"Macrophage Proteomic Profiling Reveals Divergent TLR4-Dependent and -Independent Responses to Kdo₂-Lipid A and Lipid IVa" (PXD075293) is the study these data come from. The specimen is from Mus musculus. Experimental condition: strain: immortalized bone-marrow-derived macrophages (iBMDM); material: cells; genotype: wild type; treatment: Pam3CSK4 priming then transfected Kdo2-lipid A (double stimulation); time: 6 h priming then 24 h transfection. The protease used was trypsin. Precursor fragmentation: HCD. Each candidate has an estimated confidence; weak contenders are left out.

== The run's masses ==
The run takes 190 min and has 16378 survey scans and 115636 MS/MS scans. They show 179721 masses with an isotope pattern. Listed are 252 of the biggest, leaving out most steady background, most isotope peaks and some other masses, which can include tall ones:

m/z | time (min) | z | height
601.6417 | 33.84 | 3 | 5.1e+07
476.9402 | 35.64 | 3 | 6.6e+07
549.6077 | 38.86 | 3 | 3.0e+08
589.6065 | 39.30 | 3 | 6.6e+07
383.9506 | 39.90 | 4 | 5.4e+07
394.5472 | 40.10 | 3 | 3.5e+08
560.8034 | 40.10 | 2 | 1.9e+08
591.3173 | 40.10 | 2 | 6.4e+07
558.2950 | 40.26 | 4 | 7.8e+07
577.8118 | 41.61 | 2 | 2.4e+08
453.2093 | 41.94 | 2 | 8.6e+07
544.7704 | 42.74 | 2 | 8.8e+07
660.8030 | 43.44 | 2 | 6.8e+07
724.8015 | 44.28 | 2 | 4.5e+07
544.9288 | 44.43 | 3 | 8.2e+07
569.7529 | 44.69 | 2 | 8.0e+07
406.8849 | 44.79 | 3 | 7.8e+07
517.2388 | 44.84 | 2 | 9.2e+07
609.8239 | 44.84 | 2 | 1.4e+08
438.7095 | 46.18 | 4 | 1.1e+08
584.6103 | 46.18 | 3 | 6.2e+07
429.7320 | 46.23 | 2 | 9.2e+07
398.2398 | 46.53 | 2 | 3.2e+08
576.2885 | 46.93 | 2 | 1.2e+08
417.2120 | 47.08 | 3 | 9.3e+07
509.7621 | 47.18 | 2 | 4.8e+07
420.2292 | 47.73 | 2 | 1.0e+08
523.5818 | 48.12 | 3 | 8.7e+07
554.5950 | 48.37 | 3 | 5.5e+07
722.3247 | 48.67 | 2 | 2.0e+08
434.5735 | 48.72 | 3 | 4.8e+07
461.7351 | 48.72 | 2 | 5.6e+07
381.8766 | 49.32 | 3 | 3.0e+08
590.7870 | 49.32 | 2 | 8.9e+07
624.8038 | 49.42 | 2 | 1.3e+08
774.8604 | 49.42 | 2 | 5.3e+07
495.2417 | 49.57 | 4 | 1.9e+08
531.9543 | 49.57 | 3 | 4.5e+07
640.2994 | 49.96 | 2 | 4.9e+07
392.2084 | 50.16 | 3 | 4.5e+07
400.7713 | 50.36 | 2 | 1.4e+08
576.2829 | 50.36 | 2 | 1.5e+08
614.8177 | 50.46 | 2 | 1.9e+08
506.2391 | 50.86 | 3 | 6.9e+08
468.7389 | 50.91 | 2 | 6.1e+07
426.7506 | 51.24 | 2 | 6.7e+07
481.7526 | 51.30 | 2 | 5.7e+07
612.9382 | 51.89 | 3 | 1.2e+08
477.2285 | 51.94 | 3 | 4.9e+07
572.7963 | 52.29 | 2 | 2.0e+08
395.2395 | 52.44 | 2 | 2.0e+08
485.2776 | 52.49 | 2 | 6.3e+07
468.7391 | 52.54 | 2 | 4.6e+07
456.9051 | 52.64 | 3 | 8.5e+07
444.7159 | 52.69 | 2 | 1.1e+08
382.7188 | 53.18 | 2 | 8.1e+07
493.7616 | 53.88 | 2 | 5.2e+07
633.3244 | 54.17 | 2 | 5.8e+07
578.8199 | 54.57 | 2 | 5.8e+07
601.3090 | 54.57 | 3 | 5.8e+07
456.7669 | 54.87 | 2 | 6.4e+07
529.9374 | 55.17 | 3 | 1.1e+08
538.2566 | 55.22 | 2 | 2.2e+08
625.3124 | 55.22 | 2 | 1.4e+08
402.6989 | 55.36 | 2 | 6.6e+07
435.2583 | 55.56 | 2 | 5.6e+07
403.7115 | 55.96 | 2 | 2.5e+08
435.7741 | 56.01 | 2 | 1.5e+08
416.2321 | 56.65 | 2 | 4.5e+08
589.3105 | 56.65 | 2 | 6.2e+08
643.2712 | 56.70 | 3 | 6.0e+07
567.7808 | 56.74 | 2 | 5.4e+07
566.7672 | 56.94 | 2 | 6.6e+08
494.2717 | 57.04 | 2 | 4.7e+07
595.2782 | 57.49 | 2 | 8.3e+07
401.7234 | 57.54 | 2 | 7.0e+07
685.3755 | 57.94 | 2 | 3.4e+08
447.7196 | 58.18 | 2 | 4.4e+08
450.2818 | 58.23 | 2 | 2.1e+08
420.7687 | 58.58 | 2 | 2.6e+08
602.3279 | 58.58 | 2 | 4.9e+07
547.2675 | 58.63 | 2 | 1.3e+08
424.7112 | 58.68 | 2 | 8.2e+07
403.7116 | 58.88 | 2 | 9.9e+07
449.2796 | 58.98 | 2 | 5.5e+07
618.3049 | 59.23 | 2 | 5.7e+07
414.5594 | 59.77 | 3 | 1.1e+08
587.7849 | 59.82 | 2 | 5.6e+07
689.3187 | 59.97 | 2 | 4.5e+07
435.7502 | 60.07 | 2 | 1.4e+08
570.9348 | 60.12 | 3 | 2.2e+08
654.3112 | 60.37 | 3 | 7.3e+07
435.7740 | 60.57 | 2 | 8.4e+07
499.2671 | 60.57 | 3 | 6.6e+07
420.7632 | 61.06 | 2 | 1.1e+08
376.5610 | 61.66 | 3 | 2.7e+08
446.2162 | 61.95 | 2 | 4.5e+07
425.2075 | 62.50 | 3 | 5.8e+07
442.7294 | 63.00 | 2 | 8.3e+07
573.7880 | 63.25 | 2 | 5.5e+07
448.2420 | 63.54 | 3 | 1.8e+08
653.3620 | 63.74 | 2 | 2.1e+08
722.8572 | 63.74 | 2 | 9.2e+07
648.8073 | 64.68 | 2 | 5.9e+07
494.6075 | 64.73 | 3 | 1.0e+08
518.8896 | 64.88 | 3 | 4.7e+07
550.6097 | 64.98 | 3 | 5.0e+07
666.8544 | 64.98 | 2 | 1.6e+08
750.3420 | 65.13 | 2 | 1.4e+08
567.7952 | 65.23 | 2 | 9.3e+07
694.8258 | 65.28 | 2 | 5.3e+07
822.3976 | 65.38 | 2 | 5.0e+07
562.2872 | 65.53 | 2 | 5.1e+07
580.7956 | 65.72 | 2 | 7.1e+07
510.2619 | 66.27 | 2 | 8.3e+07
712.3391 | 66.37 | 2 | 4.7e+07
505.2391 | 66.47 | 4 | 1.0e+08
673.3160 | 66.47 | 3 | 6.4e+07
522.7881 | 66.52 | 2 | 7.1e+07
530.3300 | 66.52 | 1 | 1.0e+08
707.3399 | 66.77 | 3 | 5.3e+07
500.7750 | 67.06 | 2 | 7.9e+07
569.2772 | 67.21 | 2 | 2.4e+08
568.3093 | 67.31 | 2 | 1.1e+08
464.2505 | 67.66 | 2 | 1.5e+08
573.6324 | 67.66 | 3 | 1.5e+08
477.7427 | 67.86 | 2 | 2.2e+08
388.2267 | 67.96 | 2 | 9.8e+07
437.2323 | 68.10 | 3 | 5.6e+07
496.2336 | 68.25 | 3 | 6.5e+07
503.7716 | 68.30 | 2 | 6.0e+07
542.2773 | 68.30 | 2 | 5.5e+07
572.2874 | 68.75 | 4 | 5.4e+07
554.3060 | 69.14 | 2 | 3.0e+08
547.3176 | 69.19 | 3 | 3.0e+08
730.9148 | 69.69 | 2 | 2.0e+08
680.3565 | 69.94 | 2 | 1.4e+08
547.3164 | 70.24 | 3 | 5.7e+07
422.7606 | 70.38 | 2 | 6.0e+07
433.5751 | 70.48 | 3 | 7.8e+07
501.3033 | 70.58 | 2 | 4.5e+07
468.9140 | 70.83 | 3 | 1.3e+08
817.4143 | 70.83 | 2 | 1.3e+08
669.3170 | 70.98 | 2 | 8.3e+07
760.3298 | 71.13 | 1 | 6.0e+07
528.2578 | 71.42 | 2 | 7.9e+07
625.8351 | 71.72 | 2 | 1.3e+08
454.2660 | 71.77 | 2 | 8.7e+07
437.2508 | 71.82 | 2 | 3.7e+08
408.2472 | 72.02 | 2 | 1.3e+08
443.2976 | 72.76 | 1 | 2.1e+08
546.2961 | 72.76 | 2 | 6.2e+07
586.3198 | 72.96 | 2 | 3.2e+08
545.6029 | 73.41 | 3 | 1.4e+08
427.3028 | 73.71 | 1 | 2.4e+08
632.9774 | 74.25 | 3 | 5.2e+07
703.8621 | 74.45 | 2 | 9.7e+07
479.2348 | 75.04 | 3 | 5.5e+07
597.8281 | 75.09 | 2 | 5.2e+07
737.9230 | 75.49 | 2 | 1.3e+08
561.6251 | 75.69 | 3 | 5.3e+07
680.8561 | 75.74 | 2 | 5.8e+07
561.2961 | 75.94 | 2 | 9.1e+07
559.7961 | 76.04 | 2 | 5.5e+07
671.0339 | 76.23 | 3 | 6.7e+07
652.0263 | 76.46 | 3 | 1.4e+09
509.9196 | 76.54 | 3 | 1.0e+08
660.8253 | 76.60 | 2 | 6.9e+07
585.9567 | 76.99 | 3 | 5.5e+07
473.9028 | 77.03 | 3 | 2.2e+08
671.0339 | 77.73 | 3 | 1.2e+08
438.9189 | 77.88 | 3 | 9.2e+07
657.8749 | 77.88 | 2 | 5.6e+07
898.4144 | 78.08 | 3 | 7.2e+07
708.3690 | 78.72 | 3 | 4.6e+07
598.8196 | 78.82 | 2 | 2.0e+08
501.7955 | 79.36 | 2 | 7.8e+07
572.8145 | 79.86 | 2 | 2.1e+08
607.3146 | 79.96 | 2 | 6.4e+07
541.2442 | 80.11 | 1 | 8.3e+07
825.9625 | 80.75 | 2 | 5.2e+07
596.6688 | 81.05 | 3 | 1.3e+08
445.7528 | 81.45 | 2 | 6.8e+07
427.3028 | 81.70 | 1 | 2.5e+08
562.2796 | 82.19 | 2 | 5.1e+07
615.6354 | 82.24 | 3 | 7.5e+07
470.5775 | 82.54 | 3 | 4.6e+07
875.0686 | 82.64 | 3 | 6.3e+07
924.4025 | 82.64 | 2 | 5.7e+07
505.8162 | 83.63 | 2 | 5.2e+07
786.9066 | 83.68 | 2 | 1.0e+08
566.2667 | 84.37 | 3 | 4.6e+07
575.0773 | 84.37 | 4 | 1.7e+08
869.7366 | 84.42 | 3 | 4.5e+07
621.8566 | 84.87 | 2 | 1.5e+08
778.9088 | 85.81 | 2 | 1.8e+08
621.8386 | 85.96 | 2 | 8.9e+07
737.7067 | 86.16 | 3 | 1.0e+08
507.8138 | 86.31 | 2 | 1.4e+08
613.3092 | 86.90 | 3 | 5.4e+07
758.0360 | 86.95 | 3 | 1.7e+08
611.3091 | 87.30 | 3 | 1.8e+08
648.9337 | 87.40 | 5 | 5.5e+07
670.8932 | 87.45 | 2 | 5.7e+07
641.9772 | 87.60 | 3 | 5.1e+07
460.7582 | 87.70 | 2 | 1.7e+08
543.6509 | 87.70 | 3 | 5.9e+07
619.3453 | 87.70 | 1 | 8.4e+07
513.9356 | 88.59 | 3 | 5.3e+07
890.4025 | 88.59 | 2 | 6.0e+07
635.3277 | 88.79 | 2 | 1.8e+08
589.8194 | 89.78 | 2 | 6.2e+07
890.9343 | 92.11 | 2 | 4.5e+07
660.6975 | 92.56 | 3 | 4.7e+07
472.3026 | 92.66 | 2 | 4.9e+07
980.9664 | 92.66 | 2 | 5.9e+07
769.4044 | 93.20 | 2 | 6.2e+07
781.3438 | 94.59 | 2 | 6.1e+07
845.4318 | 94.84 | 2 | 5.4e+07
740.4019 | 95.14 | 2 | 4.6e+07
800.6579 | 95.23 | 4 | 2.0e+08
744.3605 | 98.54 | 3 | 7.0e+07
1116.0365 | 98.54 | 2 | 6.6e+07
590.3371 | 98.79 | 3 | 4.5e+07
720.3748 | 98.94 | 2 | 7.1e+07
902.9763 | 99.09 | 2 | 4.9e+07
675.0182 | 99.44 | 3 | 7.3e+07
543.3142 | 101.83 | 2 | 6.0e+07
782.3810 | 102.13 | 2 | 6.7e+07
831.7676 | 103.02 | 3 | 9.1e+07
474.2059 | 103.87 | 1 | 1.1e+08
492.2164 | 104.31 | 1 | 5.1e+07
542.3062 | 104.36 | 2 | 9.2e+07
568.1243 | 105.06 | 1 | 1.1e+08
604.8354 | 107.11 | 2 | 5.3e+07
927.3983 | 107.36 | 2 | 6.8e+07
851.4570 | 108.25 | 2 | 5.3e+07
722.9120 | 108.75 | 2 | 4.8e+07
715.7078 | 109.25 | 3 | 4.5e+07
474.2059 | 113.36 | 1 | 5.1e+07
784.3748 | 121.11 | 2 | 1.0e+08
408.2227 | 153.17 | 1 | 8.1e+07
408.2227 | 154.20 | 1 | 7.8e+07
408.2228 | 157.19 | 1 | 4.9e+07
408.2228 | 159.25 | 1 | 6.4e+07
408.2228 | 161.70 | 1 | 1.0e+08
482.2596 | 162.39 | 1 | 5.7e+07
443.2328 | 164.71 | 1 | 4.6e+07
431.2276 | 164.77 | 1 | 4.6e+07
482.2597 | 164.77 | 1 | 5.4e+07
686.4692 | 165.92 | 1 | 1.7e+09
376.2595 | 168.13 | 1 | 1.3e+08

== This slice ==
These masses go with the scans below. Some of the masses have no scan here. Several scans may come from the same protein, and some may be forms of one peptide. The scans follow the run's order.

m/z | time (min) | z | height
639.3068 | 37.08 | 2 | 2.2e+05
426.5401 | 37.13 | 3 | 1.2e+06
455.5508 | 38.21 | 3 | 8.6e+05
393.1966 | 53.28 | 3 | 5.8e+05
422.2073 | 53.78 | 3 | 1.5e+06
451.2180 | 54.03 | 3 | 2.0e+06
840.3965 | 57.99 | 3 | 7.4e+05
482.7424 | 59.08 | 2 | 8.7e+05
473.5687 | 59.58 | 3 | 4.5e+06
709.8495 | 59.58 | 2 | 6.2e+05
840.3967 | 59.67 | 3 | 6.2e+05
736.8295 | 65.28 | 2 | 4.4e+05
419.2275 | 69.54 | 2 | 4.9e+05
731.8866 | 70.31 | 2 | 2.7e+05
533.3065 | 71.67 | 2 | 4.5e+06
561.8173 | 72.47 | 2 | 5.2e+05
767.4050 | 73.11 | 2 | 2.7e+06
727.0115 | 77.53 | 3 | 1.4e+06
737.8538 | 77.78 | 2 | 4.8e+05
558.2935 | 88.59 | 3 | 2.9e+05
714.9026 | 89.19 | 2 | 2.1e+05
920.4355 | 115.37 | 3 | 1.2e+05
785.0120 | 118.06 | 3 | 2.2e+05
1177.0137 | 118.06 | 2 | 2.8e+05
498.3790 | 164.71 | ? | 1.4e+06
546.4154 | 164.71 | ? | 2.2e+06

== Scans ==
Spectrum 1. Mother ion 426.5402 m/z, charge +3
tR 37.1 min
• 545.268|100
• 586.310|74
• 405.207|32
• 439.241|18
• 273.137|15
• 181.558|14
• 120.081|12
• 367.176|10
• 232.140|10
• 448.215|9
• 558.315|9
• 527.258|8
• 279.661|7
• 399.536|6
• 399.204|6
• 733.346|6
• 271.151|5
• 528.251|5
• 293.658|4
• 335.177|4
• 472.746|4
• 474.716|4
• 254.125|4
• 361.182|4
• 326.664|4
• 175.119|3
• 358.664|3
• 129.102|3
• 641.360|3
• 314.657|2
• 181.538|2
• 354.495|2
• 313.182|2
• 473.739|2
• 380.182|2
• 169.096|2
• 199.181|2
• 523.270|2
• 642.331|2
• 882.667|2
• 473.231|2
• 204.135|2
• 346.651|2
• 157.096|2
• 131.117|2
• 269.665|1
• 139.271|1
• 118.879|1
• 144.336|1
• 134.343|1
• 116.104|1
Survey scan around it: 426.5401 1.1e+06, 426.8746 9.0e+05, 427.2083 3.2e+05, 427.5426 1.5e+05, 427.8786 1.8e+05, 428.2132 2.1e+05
Labelled peaks: imm F at 120.081, int. PA at 169.096, y1 at 175.119, y2 at 232.140, b2-NH3 at 254.125, b2 at 271.151, y5++ at 273.137, b5++ at 293.658, y6-CH4SO++ at 314.657, y6++ at 346.651, b6-NH3++ at 358.664, y3 at 361.182, b6++ at 367.176, prec-CH4SO+++ at 405.207, b4 at 439.241, y4 at 448.215, y5-H2O at 527.258, y5 at 545.268, a5 at 558.315, b5 at 586.310, b6 at 733.346
Assignment: NRPAFM[+15.9949]PSEGR
Conf.: secure, 99%
Source protein: Alpha-actinin-4 (Actn4, P57780) (or a close relative)

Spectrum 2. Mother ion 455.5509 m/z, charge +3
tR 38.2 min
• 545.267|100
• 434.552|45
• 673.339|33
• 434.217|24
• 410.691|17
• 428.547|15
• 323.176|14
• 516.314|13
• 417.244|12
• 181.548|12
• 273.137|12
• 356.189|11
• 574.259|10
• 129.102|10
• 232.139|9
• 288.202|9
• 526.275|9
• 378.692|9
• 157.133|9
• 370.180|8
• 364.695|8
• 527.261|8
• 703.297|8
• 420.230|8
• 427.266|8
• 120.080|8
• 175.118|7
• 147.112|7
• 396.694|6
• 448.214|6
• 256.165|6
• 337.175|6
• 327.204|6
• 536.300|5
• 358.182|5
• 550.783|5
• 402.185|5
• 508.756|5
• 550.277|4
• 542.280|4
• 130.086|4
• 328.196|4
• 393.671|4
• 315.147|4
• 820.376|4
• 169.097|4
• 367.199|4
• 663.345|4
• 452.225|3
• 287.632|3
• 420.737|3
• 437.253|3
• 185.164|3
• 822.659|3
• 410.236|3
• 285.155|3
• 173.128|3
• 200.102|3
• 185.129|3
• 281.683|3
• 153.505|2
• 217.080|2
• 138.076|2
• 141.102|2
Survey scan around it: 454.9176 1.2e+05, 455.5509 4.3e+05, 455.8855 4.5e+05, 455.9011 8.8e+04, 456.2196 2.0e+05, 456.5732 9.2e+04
Against scan 1, the neutral mass is about 87.03 Da heavier. Shared peaks include scan 1's y1, y2, y4, y5 and y5++. Moved by the same mass, divided by the ion's charge: that scan's b2 to 358.182 (b3 here), b4 to 526.275 (b5 here), b5 to 673.339 (b6 here), b5++ to 337.175 (b6++ here), b6 to 820.376 (b7 here).
Labelled peaks: imm F at 120.080, y1 at 175.118, y2 at 232.139, y5++ at 273.137, b6++ at 337.175, b3 at 358.182, b7++ at 410.691, prec-CH4SO+++ at 434.217, y4 at 448.214, b5 at 526.275, y5-H2O at 527.261, y5 at 545.267, b6 at 673.339, b7 at 820.376
Assignment: SNRPAFM[+15.9949]PSEGR
Conf.: secure, 99%
Source protein: Alpha-actinin-4 (Actn4, P57780) (or a close relative)

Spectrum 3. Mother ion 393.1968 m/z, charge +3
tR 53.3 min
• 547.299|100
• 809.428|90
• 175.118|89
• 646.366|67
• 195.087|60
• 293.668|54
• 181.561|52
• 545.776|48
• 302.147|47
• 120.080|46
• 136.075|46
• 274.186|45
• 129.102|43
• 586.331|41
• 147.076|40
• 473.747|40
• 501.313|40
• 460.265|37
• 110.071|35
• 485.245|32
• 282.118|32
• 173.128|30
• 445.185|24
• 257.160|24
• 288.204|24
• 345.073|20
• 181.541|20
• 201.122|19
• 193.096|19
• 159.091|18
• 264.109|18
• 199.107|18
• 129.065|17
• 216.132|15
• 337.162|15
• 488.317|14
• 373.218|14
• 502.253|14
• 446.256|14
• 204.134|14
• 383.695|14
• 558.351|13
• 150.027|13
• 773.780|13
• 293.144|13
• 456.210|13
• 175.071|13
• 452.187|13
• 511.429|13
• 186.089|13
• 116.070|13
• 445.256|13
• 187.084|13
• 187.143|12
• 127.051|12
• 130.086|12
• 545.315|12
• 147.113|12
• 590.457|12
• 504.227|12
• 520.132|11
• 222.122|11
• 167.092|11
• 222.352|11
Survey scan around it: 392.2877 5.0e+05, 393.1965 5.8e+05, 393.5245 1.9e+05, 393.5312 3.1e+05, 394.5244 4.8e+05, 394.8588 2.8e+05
Labelled peaks: imm H at 110.071, imm Y at 136.075, a2 at 147.076, imm W at 159.091, int. GH-CO at 167.092, b2 at 175.071, y1 at 175.118, int. GH at 195.087, y3-NH3++ at 222.122, y2-NH3 at 257.160, int. SGH-H2O at 264.109, y2 at 274.186, int. SGH at 282.118, y3 at 460.265, y7++ at 473.747, y8++ at 502.253, y9++ at 545.776, y4 at 547.299, y5 at 646.366, y6 at 809.428
Assignment: SSGHYVSWVR
Conf.: secure, 99%
Source protein: Ubiquitin carboxyl-terminal hydrolase 14 (Usp14, Q9JMA1)

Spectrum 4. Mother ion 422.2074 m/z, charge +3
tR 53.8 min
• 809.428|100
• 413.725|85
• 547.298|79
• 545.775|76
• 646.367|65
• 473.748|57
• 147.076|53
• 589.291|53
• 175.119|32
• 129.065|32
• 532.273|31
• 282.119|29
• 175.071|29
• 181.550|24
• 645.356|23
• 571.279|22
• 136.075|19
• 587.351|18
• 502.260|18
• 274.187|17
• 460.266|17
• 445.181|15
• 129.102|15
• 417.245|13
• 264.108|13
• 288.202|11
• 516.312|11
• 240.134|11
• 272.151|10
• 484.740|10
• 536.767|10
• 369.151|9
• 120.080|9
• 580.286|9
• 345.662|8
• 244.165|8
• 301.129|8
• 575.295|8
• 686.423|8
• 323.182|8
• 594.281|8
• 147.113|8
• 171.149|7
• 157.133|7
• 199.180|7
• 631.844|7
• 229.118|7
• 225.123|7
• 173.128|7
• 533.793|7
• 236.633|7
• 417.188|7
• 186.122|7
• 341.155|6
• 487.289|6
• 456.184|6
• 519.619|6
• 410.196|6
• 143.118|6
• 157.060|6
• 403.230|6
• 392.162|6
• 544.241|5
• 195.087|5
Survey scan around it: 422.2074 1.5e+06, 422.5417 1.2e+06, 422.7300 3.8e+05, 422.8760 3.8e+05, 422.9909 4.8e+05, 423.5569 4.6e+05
Compared with scan 3, this peptide measures about 87.03 Da heavier. Shared peaks include that scan's y2, y3, y4, y5, y6, y7++, y8++ and y9++.
Labelled peaks: imm Y at 136.075, a2 at 147.076, b2-H2O at 157.060, b2 at 175.071, y1 at 175.119, int. GH at 195.087, int. SGH-H2O at 264.108, y2 at 274.187, int. SGH at 282.119, int. HY at 301.129, int. SSGH at 369.151, int. SGHY at 445.181, b5 at 456.184, y3 at 460.266, y7++ at 473.748, y8++ at 502.260, y9-H2O++ at 536.767, y9++ at 545.775, y4 at 547.298, y10-H2O++ at 580.286, y10++ at 589.291, y5 at 646.367, y6 at 809.428
Assignment: SSSGHYVSWVR
Conf.: secure, 99%
Source protein: Ubiquitin carboxyl-terminal hydrolase 14 (Usp14, Q9JMA1)

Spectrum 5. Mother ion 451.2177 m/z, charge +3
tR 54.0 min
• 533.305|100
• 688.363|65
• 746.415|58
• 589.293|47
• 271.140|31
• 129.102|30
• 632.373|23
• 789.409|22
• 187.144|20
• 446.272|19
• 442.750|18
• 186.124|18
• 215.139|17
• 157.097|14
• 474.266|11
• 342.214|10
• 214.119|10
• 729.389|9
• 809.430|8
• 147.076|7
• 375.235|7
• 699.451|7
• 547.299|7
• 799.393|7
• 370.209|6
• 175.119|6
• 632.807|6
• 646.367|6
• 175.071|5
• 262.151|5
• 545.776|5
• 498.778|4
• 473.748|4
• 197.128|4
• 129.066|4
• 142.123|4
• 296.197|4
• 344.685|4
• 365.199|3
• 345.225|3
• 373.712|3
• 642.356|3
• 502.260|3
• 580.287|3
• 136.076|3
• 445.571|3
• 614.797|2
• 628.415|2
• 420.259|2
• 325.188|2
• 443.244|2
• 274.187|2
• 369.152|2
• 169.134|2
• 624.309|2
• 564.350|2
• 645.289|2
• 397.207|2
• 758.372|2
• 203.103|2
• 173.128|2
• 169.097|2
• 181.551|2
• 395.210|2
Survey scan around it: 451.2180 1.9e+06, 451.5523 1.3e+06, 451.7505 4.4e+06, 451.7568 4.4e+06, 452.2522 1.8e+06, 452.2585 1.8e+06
Relative to scan 4, the neutral mass is about 87.03 Da heavier. Recurring here: that scan's y2, y4, y5, y6, y7++, y8++, y9++ and y10++.
Labelled peaks: imm Y at 136.076, a2 at 147.076, b2 at 175.071, y1 at 175.119, y2 at 274.187, y3-NH3 at 443.244, y7++ at 473.748, y8++ at 502.260, y9++ at 545.776, y4 at 547.299, y10-H2O++ at 580.287, y10++ at 589.293, y11++ at 632.807, y5 at 646.367, y6 at 809.430
Assignment: SSSSGHYVSWVR
Conf.: secure, 99%
Source protein: Ubiquitin carboxyl-terminal hydrolase 14 (Usp14, Q9JMA1)
Looks chimeric with: GVNVSALSR (2+, m/z 451.76): b2 at 157.097, y2 at 262.151, b3 at 271.140, b4 at 370.209, y3 at 375.235, y4 at 446.272, y5 at 533.305, y6 at 632.373, y7 at 746.415

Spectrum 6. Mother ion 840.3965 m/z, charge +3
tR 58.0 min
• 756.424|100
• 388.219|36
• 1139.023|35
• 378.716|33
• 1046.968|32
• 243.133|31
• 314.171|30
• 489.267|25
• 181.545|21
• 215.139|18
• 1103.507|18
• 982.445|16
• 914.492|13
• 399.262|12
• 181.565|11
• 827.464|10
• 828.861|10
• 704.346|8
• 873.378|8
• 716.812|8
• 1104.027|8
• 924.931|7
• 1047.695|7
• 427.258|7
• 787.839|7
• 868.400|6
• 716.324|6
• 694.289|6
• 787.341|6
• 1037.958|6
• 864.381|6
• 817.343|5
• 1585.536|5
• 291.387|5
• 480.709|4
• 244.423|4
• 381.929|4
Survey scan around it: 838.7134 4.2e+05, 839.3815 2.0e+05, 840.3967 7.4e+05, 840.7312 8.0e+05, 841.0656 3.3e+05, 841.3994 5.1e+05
Labelled peaks: none
Assignment: no peptide assigned

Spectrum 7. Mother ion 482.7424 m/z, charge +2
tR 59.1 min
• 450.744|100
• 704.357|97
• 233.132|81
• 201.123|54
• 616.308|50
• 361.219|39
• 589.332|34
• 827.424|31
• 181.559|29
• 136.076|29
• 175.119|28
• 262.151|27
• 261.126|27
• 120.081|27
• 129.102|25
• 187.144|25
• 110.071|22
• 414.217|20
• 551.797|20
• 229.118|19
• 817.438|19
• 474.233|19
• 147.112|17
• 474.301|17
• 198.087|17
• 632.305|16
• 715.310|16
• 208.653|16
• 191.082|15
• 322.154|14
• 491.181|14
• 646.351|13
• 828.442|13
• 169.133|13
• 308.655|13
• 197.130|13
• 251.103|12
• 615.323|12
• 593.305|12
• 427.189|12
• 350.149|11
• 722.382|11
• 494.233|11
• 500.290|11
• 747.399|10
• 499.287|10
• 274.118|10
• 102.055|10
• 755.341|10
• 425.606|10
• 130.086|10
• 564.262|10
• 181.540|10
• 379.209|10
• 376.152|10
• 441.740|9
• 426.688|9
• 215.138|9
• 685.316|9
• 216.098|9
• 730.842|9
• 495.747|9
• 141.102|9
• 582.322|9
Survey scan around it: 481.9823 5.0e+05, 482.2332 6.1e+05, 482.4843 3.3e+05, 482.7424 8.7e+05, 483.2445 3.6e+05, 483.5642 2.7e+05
Labelled peaks: y1 at 175.119, b2-CH4SO at 197.130, a2 at 233.132, b2 at 261.126, y2 at 262.151, y3 at 361.219, b3 at 376.152, prec-CH4SO++ at 450.744, prec-NH3++ at 474.233, y4 at 474.301, b4 at 491.181, y5 at 589.332, b6-H2O at 685.316, y6 at 704.357, y7 at 817.438
Assignment: M[+15.9949]LDDIVSR
Conf.: secure, 99%
Source protein: Far upstream element-binding protein 2 (Khsrp, Q3U0V1)

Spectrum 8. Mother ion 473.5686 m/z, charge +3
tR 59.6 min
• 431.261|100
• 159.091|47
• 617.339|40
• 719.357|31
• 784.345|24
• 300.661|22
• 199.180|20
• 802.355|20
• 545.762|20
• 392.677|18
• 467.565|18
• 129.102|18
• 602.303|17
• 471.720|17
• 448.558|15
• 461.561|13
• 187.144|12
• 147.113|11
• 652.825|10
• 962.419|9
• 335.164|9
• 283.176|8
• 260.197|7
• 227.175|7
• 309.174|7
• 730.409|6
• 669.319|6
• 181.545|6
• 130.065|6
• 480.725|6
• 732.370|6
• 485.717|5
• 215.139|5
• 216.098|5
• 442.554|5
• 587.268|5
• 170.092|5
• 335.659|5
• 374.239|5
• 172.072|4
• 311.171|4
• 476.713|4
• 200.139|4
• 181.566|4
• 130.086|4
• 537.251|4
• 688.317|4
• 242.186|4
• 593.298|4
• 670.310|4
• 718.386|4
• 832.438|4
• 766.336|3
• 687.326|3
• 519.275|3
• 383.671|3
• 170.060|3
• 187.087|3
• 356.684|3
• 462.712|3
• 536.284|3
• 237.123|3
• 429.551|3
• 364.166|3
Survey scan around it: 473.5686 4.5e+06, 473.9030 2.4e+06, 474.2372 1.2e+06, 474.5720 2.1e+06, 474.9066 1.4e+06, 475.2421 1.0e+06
Labelled peaks: y1-H2O at 129.102, y1-NH3 at 130.086, y1 at 147.113, imm W at 159.091, int. GN at 172.072, int. TL-CO at 187.144, int. TL at 215.139, b3 at 216.098, y2-H2O at 242.186, y2 at 260.197, y5-NH3++ at 300.661, y5++ at 309.174, b4-H2O at 311.171, b7-H2O++ at 335.164, b7-NH3++ at 335.659, y3 at 374.239, b8-H2O++ at 392.677, y4 at 431.261, prec-H2O+++ at 467.565, b9-H2O++ at 485.717, y9-NH3++ at 537.251, y9++ at 545.762, y10-H2O++ at 593.298, y10++ at 602.303, y5 at 617.339, y11++ at 652.825, b7-H2O at 669.319, b7-NH3 at 670.310, b7 at 687.326, y6 at 732.370, b8-H2O at 784.345, b8 at 802.355, y8 at 962.419
Assignment: GGTLKDDDWGNIK
Conf.: secure, 99%
Source protein: Ubiquitin carboxyl-terminal hydrolase 14 (Usp14, Q9JMA1)

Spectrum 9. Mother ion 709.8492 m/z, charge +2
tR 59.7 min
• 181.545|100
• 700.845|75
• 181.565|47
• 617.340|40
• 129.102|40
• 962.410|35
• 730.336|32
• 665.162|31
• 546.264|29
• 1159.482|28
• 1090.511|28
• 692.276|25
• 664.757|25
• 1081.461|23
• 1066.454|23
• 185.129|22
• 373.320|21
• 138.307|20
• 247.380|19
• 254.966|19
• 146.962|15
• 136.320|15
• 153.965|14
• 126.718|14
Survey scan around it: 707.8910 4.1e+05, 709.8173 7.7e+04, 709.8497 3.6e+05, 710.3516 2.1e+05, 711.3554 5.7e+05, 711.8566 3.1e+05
Labelled peaks: y1-H2O at 129.102, y5 at 617.340, prec-H2O++ at 700.845, y8 at 962.410, y9 at 1090.511, b11 at 1159.482
Assignment: GGTLKDDDWGNIK
Conf.: probable, 90%
Source protein: Ubiquitin carboxyl-terminal hydrolase 14 (Usp14, Q9JMA1)

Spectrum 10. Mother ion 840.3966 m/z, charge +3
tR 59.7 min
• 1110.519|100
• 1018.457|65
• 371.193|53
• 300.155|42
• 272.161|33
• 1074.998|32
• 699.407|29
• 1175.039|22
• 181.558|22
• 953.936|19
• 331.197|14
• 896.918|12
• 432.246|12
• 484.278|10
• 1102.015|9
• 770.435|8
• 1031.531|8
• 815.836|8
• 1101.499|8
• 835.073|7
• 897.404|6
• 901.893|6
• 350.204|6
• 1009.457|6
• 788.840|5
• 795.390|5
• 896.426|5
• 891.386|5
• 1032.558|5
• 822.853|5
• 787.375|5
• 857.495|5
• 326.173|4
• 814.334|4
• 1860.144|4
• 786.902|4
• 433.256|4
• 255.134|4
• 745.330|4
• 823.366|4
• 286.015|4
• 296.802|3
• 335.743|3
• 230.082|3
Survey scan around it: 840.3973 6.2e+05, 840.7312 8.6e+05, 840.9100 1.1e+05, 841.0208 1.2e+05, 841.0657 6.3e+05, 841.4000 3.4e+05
Labelled peaks: a2 at 272.161, b2 at 300.155, y3 at 331.197, y7++ at 350.204, b3 at 371.193, y4 at 432.246, b4 at 484.278, y7 at 699.407, y8 at 770.435, y16++ at 795.390, b15-H2O++ at 822.853, y18++ at 896.426, b17-H2O++ at 901.893, y19++ at 953.936, y20-H2O++ at 1009.457, y20++ at 1018.457, y11 at 1031.531, y21++ at 1074.998, y22-H2O++ at 1101.499, y22-NH3++ at 1102.015, y22++ at 1110.519, y23++ at 1175.039
Assignment: [+57.0215]-LEAIEDDSGRETDSSSAPAVTPSK
Conf.: favoured, 80%
Alternatives: LE[+57.0215]AIEDDSGRETDSSSAPAVTPSK (outside chance, 5%)
Source protein: Ubiquitin carboxyl-terminal hydrolase 14 (Usp14, Q9JMA1)

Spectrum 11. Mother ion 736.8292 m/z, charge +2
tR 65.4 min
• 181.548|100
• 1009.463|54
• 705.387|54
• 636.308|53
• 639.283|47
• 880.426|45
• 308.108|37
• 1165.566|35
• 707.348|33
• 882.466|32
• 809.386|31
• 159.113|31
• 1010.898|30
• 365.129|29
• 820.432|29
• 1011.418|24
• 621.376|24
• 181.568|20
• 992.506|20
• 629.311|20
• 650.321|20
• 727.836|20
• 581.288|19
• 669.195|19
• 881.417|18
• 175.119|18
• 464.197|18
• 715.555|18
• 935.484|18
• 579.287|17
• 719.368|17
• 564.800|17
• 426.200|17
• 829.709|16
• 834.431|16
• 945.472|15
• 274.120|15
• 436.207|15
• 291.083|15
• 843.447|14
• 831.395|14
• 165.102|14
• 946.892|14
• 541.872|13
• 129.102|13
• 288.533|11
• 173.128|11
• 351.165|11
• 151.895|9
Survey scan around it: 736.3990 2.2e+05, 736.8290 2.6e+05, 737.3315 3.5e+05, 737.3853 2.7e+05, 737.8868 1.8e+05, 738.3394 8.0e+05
Labelled peaks: y1 at 175.119, b2 at 308.108, b3 at 365.129, b4 at 464.197, y5 at 639.283, prec-H2O++ at 727.836, y7 at 809.386, y8 at 880.426, y9-CH4SO at 945.472, y9 at 1009.463, y11 at 1165.566
Assignment: FC[+57.0215]GVEAAVSEM[+15.9949]TR
Conf.: secure, 99%
Source protein: Phosphoserine phosphatase (Psph, Q99LS3)

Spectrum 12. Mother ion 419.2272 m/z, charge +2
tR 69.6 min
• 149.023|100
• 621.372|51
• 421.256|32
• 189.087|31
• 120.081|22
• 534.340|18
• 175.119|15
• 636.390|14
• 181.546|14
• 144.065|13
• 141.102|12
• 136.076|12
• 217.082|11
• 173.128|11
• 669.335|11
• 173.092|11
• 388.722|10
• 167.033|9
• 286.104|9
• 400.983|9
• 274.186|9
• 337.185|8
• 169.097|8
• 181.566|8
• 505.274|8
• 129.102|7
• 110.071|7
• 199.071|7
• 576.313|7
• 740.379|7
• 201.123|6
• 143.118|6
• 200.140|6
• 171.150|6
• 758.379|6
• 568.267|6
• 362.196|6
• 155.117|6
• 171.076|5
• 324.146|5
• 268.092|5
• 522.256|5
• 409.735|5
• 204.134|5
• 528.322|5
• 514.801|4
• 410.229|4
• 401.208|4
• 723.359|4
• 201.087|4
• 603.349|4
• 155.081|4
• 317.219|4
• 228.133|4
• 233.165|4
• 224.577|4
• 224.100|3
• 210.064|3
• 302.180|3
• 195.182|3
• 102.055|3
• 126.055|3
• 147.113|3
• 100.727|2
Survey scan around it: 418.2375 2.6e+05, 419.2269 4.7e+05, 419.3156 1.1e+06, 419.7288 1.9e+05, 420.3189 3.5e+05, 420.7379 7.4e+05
Labelled peaks: imm F at 120.081, y1 at 175.119, a2 at 189.087, b2-H2O at 199.071, b2 at 217.082, y2 at 274.186, b3-H2O at 286.104, y5-H2O++ at 302.180, y3 at 421.256, y4 at 534.340, y5 at 621.372
Assignment: DTSLFVR
Conf.: probable, 95%
Source protein: Sterile alpha motif domain-containing protein 9-like (Samd9l, Q69Z37)

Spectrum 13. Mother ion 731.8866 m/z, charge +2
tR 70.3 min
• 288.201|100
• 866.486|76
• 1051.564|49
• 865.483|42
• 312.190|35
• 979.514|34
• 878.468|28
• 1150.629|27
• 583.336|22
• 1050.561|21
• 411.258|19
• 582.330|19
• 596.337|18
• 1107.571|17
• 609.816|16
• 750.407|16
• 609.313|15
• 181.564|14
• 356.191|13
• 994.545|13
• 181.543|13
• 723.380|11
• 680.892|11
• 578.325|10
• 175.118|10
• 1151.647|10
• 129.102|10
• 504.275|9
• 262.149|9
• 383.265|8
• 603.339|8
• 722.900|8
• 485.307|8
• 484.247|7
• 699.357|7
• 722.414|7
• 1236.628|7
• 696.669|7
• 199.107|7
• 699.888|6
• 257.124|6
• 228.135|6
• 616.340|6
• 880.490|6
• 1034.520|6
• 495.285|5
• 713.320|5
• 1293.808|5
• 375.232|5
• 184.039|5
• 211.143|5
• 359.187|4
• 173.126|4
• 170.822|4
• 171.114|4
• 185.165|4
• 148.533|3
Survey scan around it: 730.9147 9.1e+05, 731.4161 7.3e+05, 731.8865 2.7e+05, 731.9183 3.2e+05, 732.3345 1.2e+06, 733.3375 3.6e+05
Labelled peaks: y1 at 175.118, b2 at 228.135, y2 at 262.149, b3 at 356.191, y3 at 375.232, b4 at 484.247, y4 at 504.275, y5 at 603.339, y11-H2O++ at 609.313, y11-H2O++ iso1 at 609.816, y6 at 750.407, y8 at 878.468, y9 at 979.514, y10 at 1107.571
Assignment: INQQTGAFVEISR
Conf.: secure, 99%
Source protein: Far upstream element-binding protein 2 (Khsrp, Q3U0V1)

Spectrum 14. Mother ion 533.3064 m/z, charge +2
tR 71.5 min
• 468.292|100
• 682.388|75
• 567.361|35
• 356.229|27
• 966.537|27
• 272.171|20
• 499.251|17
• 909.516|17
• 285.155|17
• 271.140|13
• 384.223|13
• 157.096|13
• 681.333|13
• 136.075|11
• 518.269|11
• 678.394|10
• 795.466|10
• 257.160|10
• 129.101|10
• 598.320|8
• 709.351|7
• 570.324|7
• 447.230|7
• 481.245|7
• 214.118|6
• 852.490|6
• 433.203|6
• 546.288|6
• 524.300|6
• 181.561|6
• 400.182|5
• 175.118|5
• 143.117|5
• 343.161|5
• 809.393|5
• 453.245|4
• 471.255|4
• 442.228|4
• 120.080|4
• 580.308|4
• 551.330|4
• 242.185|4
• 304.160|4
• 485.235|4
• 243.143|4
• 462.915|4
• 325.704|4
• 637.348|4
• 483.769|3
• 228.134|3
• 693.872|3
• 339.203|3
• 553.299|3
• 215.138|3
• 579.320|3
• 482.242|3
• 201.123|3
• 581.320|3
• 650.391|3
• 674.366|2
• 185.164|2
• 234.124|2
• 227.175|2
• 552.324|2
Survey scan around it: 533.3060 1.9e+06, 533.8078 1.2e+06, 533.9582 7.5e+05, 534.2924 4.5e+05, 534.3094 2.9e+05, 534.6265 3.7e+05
Labelled peaks: a2 at 129.101, b2 at 157.096, y1 at 175.118, b3 at 214.118, int. GGI at 228.134, a4 at 243.143, b4 at 271.140, y2 at 272.171, int. GGGI at 285.155, int. GGID at 343.161, a5 at 356.229, b5 at 384.223, y4 at 468.292, a6 at 471.255, b6-H2O at 481.245, y10++ at 483.769, b6 at 499.251, prec-H2O++ at 524.300, y5 at 567.361, a7 at 570.324, b7-H2O at 580.308, b7 at 598.320, y6 at 682.388, y7 at 795.466, y8 at 852.490, y9 at 909.516, y10 at 966.537
Assignment: VGGGIDVPVPR
Conf.: secure, 99%
Source protein: Far upstream element-binding protein 2 (Khsrp, Q3U0V1)

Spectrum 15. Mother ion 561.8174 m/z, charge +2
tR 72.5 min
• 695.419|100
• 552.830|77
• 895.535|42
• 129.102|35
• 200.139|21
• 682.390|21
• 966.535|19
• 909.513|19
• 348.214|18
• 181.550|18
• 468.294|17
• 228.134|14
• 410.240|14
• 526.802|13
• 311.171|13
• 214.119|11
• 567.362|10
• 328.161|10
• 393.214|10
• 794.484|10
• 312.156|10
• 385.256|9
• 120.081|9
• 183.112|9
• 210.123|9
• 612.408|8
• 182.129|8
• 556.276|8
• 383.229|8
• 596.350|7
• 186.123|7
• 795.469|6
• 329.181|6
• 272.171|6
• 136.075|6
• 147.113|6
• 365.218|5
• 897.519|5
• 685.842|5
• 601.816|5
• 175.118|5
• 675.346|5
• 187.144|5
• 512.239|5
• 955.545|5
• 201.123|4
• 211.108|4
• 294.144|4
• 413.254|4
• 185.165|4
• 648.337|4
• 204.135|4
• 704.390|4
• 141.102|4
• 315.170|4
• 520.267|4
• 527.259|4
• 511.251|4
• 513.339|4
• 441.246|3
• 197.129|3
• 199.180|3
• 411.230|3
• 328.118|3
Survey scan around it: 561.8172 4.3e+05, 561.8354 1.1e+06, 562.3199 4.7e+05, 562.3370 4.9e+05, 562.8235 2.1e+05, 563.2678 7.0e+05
Against scan 14, the neutral mass is about 57.02 Da heavier. The peaks in common include that scan's y1, y2, y4, y5, y6, y7, y9 and y10. Shifted by that mass: scan 14's b2 to 214.119, b4 to 328.161, b5 to 441.246, b6 to 556.276.
Labelled peaks: a1 at 129.102, y1 at 175.118, a2 at 186.123, b2 at 214.119, int. GGI at 228.134, y2 at 272.171, int. DVP at 312.156, b4 at 328.161, a5 at 413.254, b5 at 441.246, y4 at 468.294, b6 at 556.276, y5 at 567.362, y6 at 682.390, y7 at 795.469, y9 at 909.513, y10 at 966.535
Assignment: [+57.0215]-VGGGIDVPVPR
Conf.: favoured, 70%
Source protein: Far upstream element-binding protein 2 (Khsrp, Q3U0V1), if the peptide is right

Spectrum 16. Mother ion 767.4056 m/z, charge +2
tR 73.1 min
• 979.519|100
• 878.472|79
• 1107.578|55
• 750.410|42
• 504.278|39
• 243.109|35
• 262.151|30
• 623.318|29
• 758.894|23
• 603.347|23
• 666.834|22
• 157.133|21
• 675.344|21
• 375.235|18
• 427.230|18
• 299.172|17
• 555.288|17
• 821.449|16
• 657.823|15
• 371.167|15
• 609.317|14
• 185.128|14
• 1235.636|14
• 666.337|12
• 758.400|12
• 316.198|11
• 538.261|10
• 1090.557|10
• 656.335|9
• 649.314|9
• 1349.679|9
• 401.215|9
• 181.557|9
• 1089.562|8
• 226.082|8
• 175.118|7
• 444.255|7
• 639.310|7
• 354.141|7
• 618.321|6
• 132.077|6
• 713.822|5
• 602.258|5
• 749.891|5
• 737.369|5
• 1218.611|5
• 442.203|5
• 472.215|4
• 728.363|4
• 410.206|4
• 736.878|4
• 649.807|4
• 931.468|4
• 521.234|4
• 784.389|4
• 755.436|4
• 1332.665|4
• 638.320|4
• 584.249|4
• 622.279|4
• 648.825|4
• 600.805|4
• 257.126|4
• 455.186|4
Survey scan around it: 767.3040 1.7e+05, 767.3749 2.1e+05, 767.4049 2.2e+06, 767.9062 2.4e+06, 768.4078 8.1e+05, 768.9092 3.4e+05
Against scan 13, the neutral mass is about 71.04 Da heavier. Shared peaks include scan 13's y2, y3, y4, y5, y6, y8, y9 and y10. Moved by the same mass: that scan's b2 to 299.172 (b3 here), b3 to 427.230 (b4 here), b4 to 555.288 (b5 here).
Labelled peaks: a2 at 157.133, y1 at 175.118, b2 at 185.128, int. NQ at 243.109, int. QQ at 257.126, y2 at 262.151, b3 at 299.172, int. NQQ at 371.167, y3 at 375.235, b4-NH3 at 410.206, b4 at 427.230, int. NQQT at 472.215, y4 at 504.278, b5-NH3 at 538.261, b5 at 555.288, y5 at 603.347, y11-H2O++ at 609.317, y11++ at 618.321, b6-H2O at 638.320, b6-NH3 at 639.310, b6 at 656.335, y12-H2O++ at 666.337, y12-NH3++ at 666.834, y12++ at 675.344, y6 at 750.410, prec-H2O++ at 758.400, prec-NH3++ at 758.894, b8 at 784.389, y7 at 821.449, y8 at 878.472, b9 at 931.468, y9 at 979.519, y10-H2O at 1089.562, y10-NH3 at 1090.557, y10 at 1107.578, y11-NH3 at 1218.611, y11 at 1235.636, y12-NH3 at 1332.665, y12 at 1349.679
Assignment: AINQQTGAFVEISR
Conf.: secure, 99%
Source protein: Far upstream element-binding protein 2 (Khsrp, Q3U0V1)

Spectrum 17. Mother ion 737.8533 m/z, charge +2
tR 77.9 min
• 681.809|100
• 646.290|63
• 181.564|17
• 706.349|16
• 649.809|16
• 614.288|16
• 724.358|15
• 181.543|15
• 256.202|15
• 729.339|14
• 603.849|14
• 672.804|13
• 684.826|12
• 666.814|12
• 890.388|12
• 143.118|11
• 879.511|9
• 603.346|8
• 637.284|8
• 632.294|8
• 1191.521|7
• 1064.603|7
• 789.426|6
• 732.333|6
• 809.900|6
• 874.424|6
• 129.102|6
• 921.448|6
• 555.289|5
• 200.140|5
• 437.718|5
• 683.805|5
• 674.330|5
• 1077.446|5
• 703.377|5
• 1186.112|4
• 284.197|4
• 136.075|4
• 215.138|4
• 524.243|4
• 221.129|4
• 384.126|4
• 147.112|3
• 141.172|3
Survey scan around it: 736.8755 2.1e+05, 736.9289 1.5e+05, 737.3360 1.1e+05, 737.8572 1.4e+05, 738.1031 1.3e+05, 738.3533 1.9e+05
Labelled peaks: none
Assignment: none found

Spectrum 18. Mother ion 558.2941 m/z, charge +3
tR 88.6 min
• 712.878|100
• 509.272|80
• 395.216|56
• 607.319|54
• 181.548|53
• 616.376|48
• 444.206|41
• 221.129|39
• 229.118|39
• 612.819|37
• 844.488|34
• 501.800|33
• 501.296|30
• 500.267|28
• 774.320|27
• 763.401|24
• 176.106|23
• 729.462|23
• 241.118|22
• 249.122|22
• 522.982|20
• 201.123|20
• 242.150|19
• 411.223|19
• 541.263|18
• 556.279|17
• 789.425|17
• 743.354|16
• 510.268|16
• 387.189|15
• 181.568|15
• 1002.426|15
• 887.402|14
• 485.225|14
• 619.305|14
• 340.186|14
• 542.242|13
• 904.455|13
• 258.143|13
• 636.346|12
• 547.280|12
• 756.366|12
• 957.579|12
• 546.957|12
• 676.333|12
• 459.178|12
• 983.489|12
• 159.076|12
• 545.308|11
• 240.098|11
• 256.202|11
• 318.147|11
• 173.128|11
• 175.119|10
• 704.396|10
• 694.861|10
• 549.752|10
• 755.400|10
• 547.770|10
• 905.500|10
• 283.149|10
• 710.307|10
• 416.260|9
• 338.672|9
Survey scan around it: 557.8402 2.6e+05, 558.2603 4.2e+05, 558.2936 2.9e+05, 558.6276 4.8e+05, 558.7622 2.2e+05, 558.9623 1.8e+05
Labelled peaks: y1 at 175.119, a2 at 221.129, b2 at 249.122, b3-H2O at 318.147, y13+++ at 509.272, y9++ at 556.279, y10++ at 612.819, y5 at 619.305, y12++ at 712.878, y6 at 756.366, y13++ at 763.401, y8 at 983.489
Assignment: FTSLLQNLHSDLER
Conf.: secure, 99%
Source protein: Sterile alpha motif domain-containing protein 9-like (Samd9l, Q69Z37)

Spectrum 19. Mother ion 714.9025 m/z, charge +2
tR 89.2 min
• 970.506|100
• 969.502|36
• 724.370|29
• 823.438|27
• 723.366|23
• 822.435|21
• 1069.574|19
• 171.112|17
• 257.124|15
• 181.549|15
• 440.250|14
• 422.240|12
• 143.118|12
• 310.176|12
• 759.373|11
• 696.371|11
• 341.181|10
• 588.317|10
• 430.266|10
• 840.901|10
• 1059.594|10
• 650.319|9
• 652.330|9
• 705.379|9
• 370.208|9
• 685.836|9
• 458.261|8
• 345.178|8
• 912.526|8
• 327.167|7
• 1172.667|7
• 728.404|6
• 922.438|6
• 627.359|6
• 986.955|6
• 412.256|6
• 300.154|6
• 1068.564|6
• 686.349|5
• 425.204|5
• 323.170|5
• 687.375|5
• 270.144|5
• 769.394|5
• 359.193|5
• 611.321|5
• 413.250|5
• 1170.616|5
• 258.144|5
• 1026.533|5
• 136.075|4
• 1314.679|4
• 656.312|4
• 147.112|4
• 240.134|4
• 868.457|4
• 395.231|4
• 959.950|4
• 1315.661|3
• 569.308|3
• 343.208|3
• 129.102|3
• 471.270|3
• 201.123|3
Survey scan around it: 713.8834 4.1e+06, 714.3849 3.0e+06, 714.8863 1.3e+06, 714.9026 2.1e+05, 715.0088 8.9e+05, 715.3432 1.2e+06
Labelled peaks: b2 at 257.124, y3 at 343.208, b3 at 370.208, y4 at 471.270, b5 at 588.317, y6 at 627.359, y7 at 728.404, y9 at 912.526, y10 at 1059.594, b10-NH3 at 1069.574, y11 at 1172.667
Assignment: [+57.0215]-AQLFALTGVQPAR
Conf.: favoured, 70%
Source protein: Ubiquitin carboxyl-terminal hydrolase 14 (Usp14, Q9JMA1), if the peptide is right

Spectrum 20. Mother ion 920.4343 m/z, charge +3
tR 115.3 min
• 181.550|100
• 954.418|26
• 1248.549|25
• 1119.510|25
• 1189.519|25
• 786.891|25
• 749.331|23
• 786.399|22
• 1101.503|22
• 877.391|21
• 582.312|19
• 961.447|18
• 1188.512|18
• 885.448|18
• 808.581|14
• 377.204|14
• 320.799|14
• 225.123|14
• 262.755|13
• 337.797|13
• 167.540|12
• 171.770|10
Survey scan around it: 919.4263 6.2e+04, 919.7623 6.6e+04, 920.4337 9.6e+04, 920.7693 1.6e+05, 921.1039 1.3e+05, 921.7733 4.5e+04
Labelled peaks: y3 at 377.204, int. PLIEE at 582.312, y6 at 749.331, y13++ at 786.399, y7 at 877.391, b9 at 954.418, b10 at 1101.503, y9 at 1119.510, b11 at 1188.512, b11 iso1 at 1189.519, y10 at 1248.549
Assignment: EHGAETDTLFSPLIEELQNEETEK
Conf.: probable, 90%
Source protein: Sterile alpha motif domain-containing protein 9-like (Samd9l, Q69Z37)

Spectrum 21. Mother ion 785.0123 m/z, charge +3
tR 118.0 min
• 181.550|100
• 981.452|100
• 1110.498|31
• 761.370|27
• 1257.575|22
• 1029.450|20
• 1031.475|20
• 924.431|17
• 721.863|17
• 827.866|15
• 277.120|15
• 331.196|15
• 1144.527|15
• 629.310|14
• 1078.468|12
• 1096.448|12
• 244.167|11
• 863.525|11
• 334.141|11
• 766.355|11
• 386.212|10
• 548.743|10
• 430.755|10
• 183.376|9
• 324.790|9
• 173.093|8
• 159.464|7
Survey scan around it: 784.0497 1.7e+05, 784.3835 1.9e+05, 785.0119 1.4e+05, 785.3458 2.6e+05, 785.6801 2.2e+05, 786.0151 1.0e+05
Labelled peaks: b2 at 173.093, y2 at 244.167, int. FE at 277.120, y3 at 331.196, int. FEG at 334.141, y6-NH3 at 629.310, y7 at 761.370, y8 at 924.431, y9 at 981.452, b9-H2O at 1078.468, b9 at 1096.448, y10 at 1110.498, y11 at 1257.575
Assignment: TAYSYFYEAFEGYDSIDSPK
Conf.: probable, 90%
Source protein: 26S proteasome non-ATPase regulatory subunit 11 (Psmd11, Q8BG32)

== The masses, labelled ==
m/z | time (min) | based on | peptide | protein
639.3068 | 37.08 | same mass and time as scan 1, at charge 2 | NRPAFM[+15.9949]PSEGR | Actn4 (or a close relative)
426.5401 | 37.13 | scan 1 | NRPAFM[+15.9949]PSEGR | Actn4 (or a close relative)
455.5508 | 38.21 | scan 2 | SNRPAFM[+15.9949]PSEGR | Actn4 (or a close relative)
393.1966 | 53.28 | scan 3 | SSGHYVSWVR | Usp14
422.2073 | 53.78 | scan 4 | SSSGHYVSWVR | Usp14
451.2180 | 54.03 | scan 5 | SSSSGHYVSWVR | Usp14
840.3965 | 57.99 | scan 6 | not assigned | -
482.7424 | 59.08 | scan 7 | M[+15.9949]LDDIVSR | Khsrp
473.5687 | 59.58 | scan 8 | GGTLKDDDWGNIK | Usp14
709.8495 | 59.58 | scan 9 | GGTLKDDDWGNIK | Usp14
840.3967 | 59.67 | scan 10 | [+57.0215]-LEAIEDDSGRETDSSSAPAVTPSK (site uncertain) | Usp14
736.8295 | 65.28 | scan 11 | FC[+57.0215]GVEAAVSEM[+15.9949]TR | Psph
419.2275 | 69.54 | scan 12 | DTSLFVR | Samd9l
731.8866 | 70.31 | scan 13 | INQQTGAFVEISR | Khsrp
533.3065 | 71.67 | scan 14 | VGGGIDVPVPR | Khsrp
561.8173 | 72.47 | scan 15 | [+57.0215]-VGGGIDVPVPR (uncertain) | Khsrp, if the peptide is right
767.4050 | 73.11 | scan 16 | AINQQTGAFVEISR | Khsrp
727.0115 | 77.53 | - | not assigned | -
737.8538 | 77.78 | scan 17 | not assigned | -
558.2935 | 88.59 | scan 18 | FTSLLQNLHSDLER | Samd9l
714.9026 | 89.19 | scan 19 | [+57.0215]-AQLFALTGVQPAR (uncertain) | Usp14, if the peptide is right
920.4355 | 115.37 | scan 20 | EHGAETDTLFSPLIEELQNEETEK | Samd9l
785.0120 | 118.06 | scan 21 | TAYSYFYEAFEGYDSIDSPK | Psmd11
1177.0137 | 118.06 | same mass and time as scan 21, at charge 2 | TAYSYFYEAFEGYDSIDSPK | Psmd11
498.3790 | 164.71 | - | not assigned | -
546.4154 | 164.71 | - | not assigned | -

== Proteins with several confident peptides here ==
- Scans 1 and 2: 2 peptides of Alpha-actinin-4 (Actn4, P57780). These scans cover residues 368-379 of its 912 residues. Each could also come from a close relative.
- Scans 3, 4, 5, 8, 9 and 10: 5 peptides of Ubiquitin carboxyl-terminal hydrolase 14 (Usp14, Q9JMA1). These scans cover residues 50-62, 215-238 and 429-440 of its 493 residues. Scan 19 may belong here too.
- Scans 7, 13, 14 and 16: 4 peptides of Far upstream element-binding protein 2 (Khsrp, Q3U0V1). These scans cover residues 208-215, 322-332 and 450-463 of its 748 residues. Scan 15 may belong here too.
- Scans 12, 18 and 20: 3 peptides of Sterile alpha motif domain-containing protein 9-like (Samd9l, Q69Z37). These scans cover residues 334-340, 1037-1060 and 1226-1239 of its 1561 residues.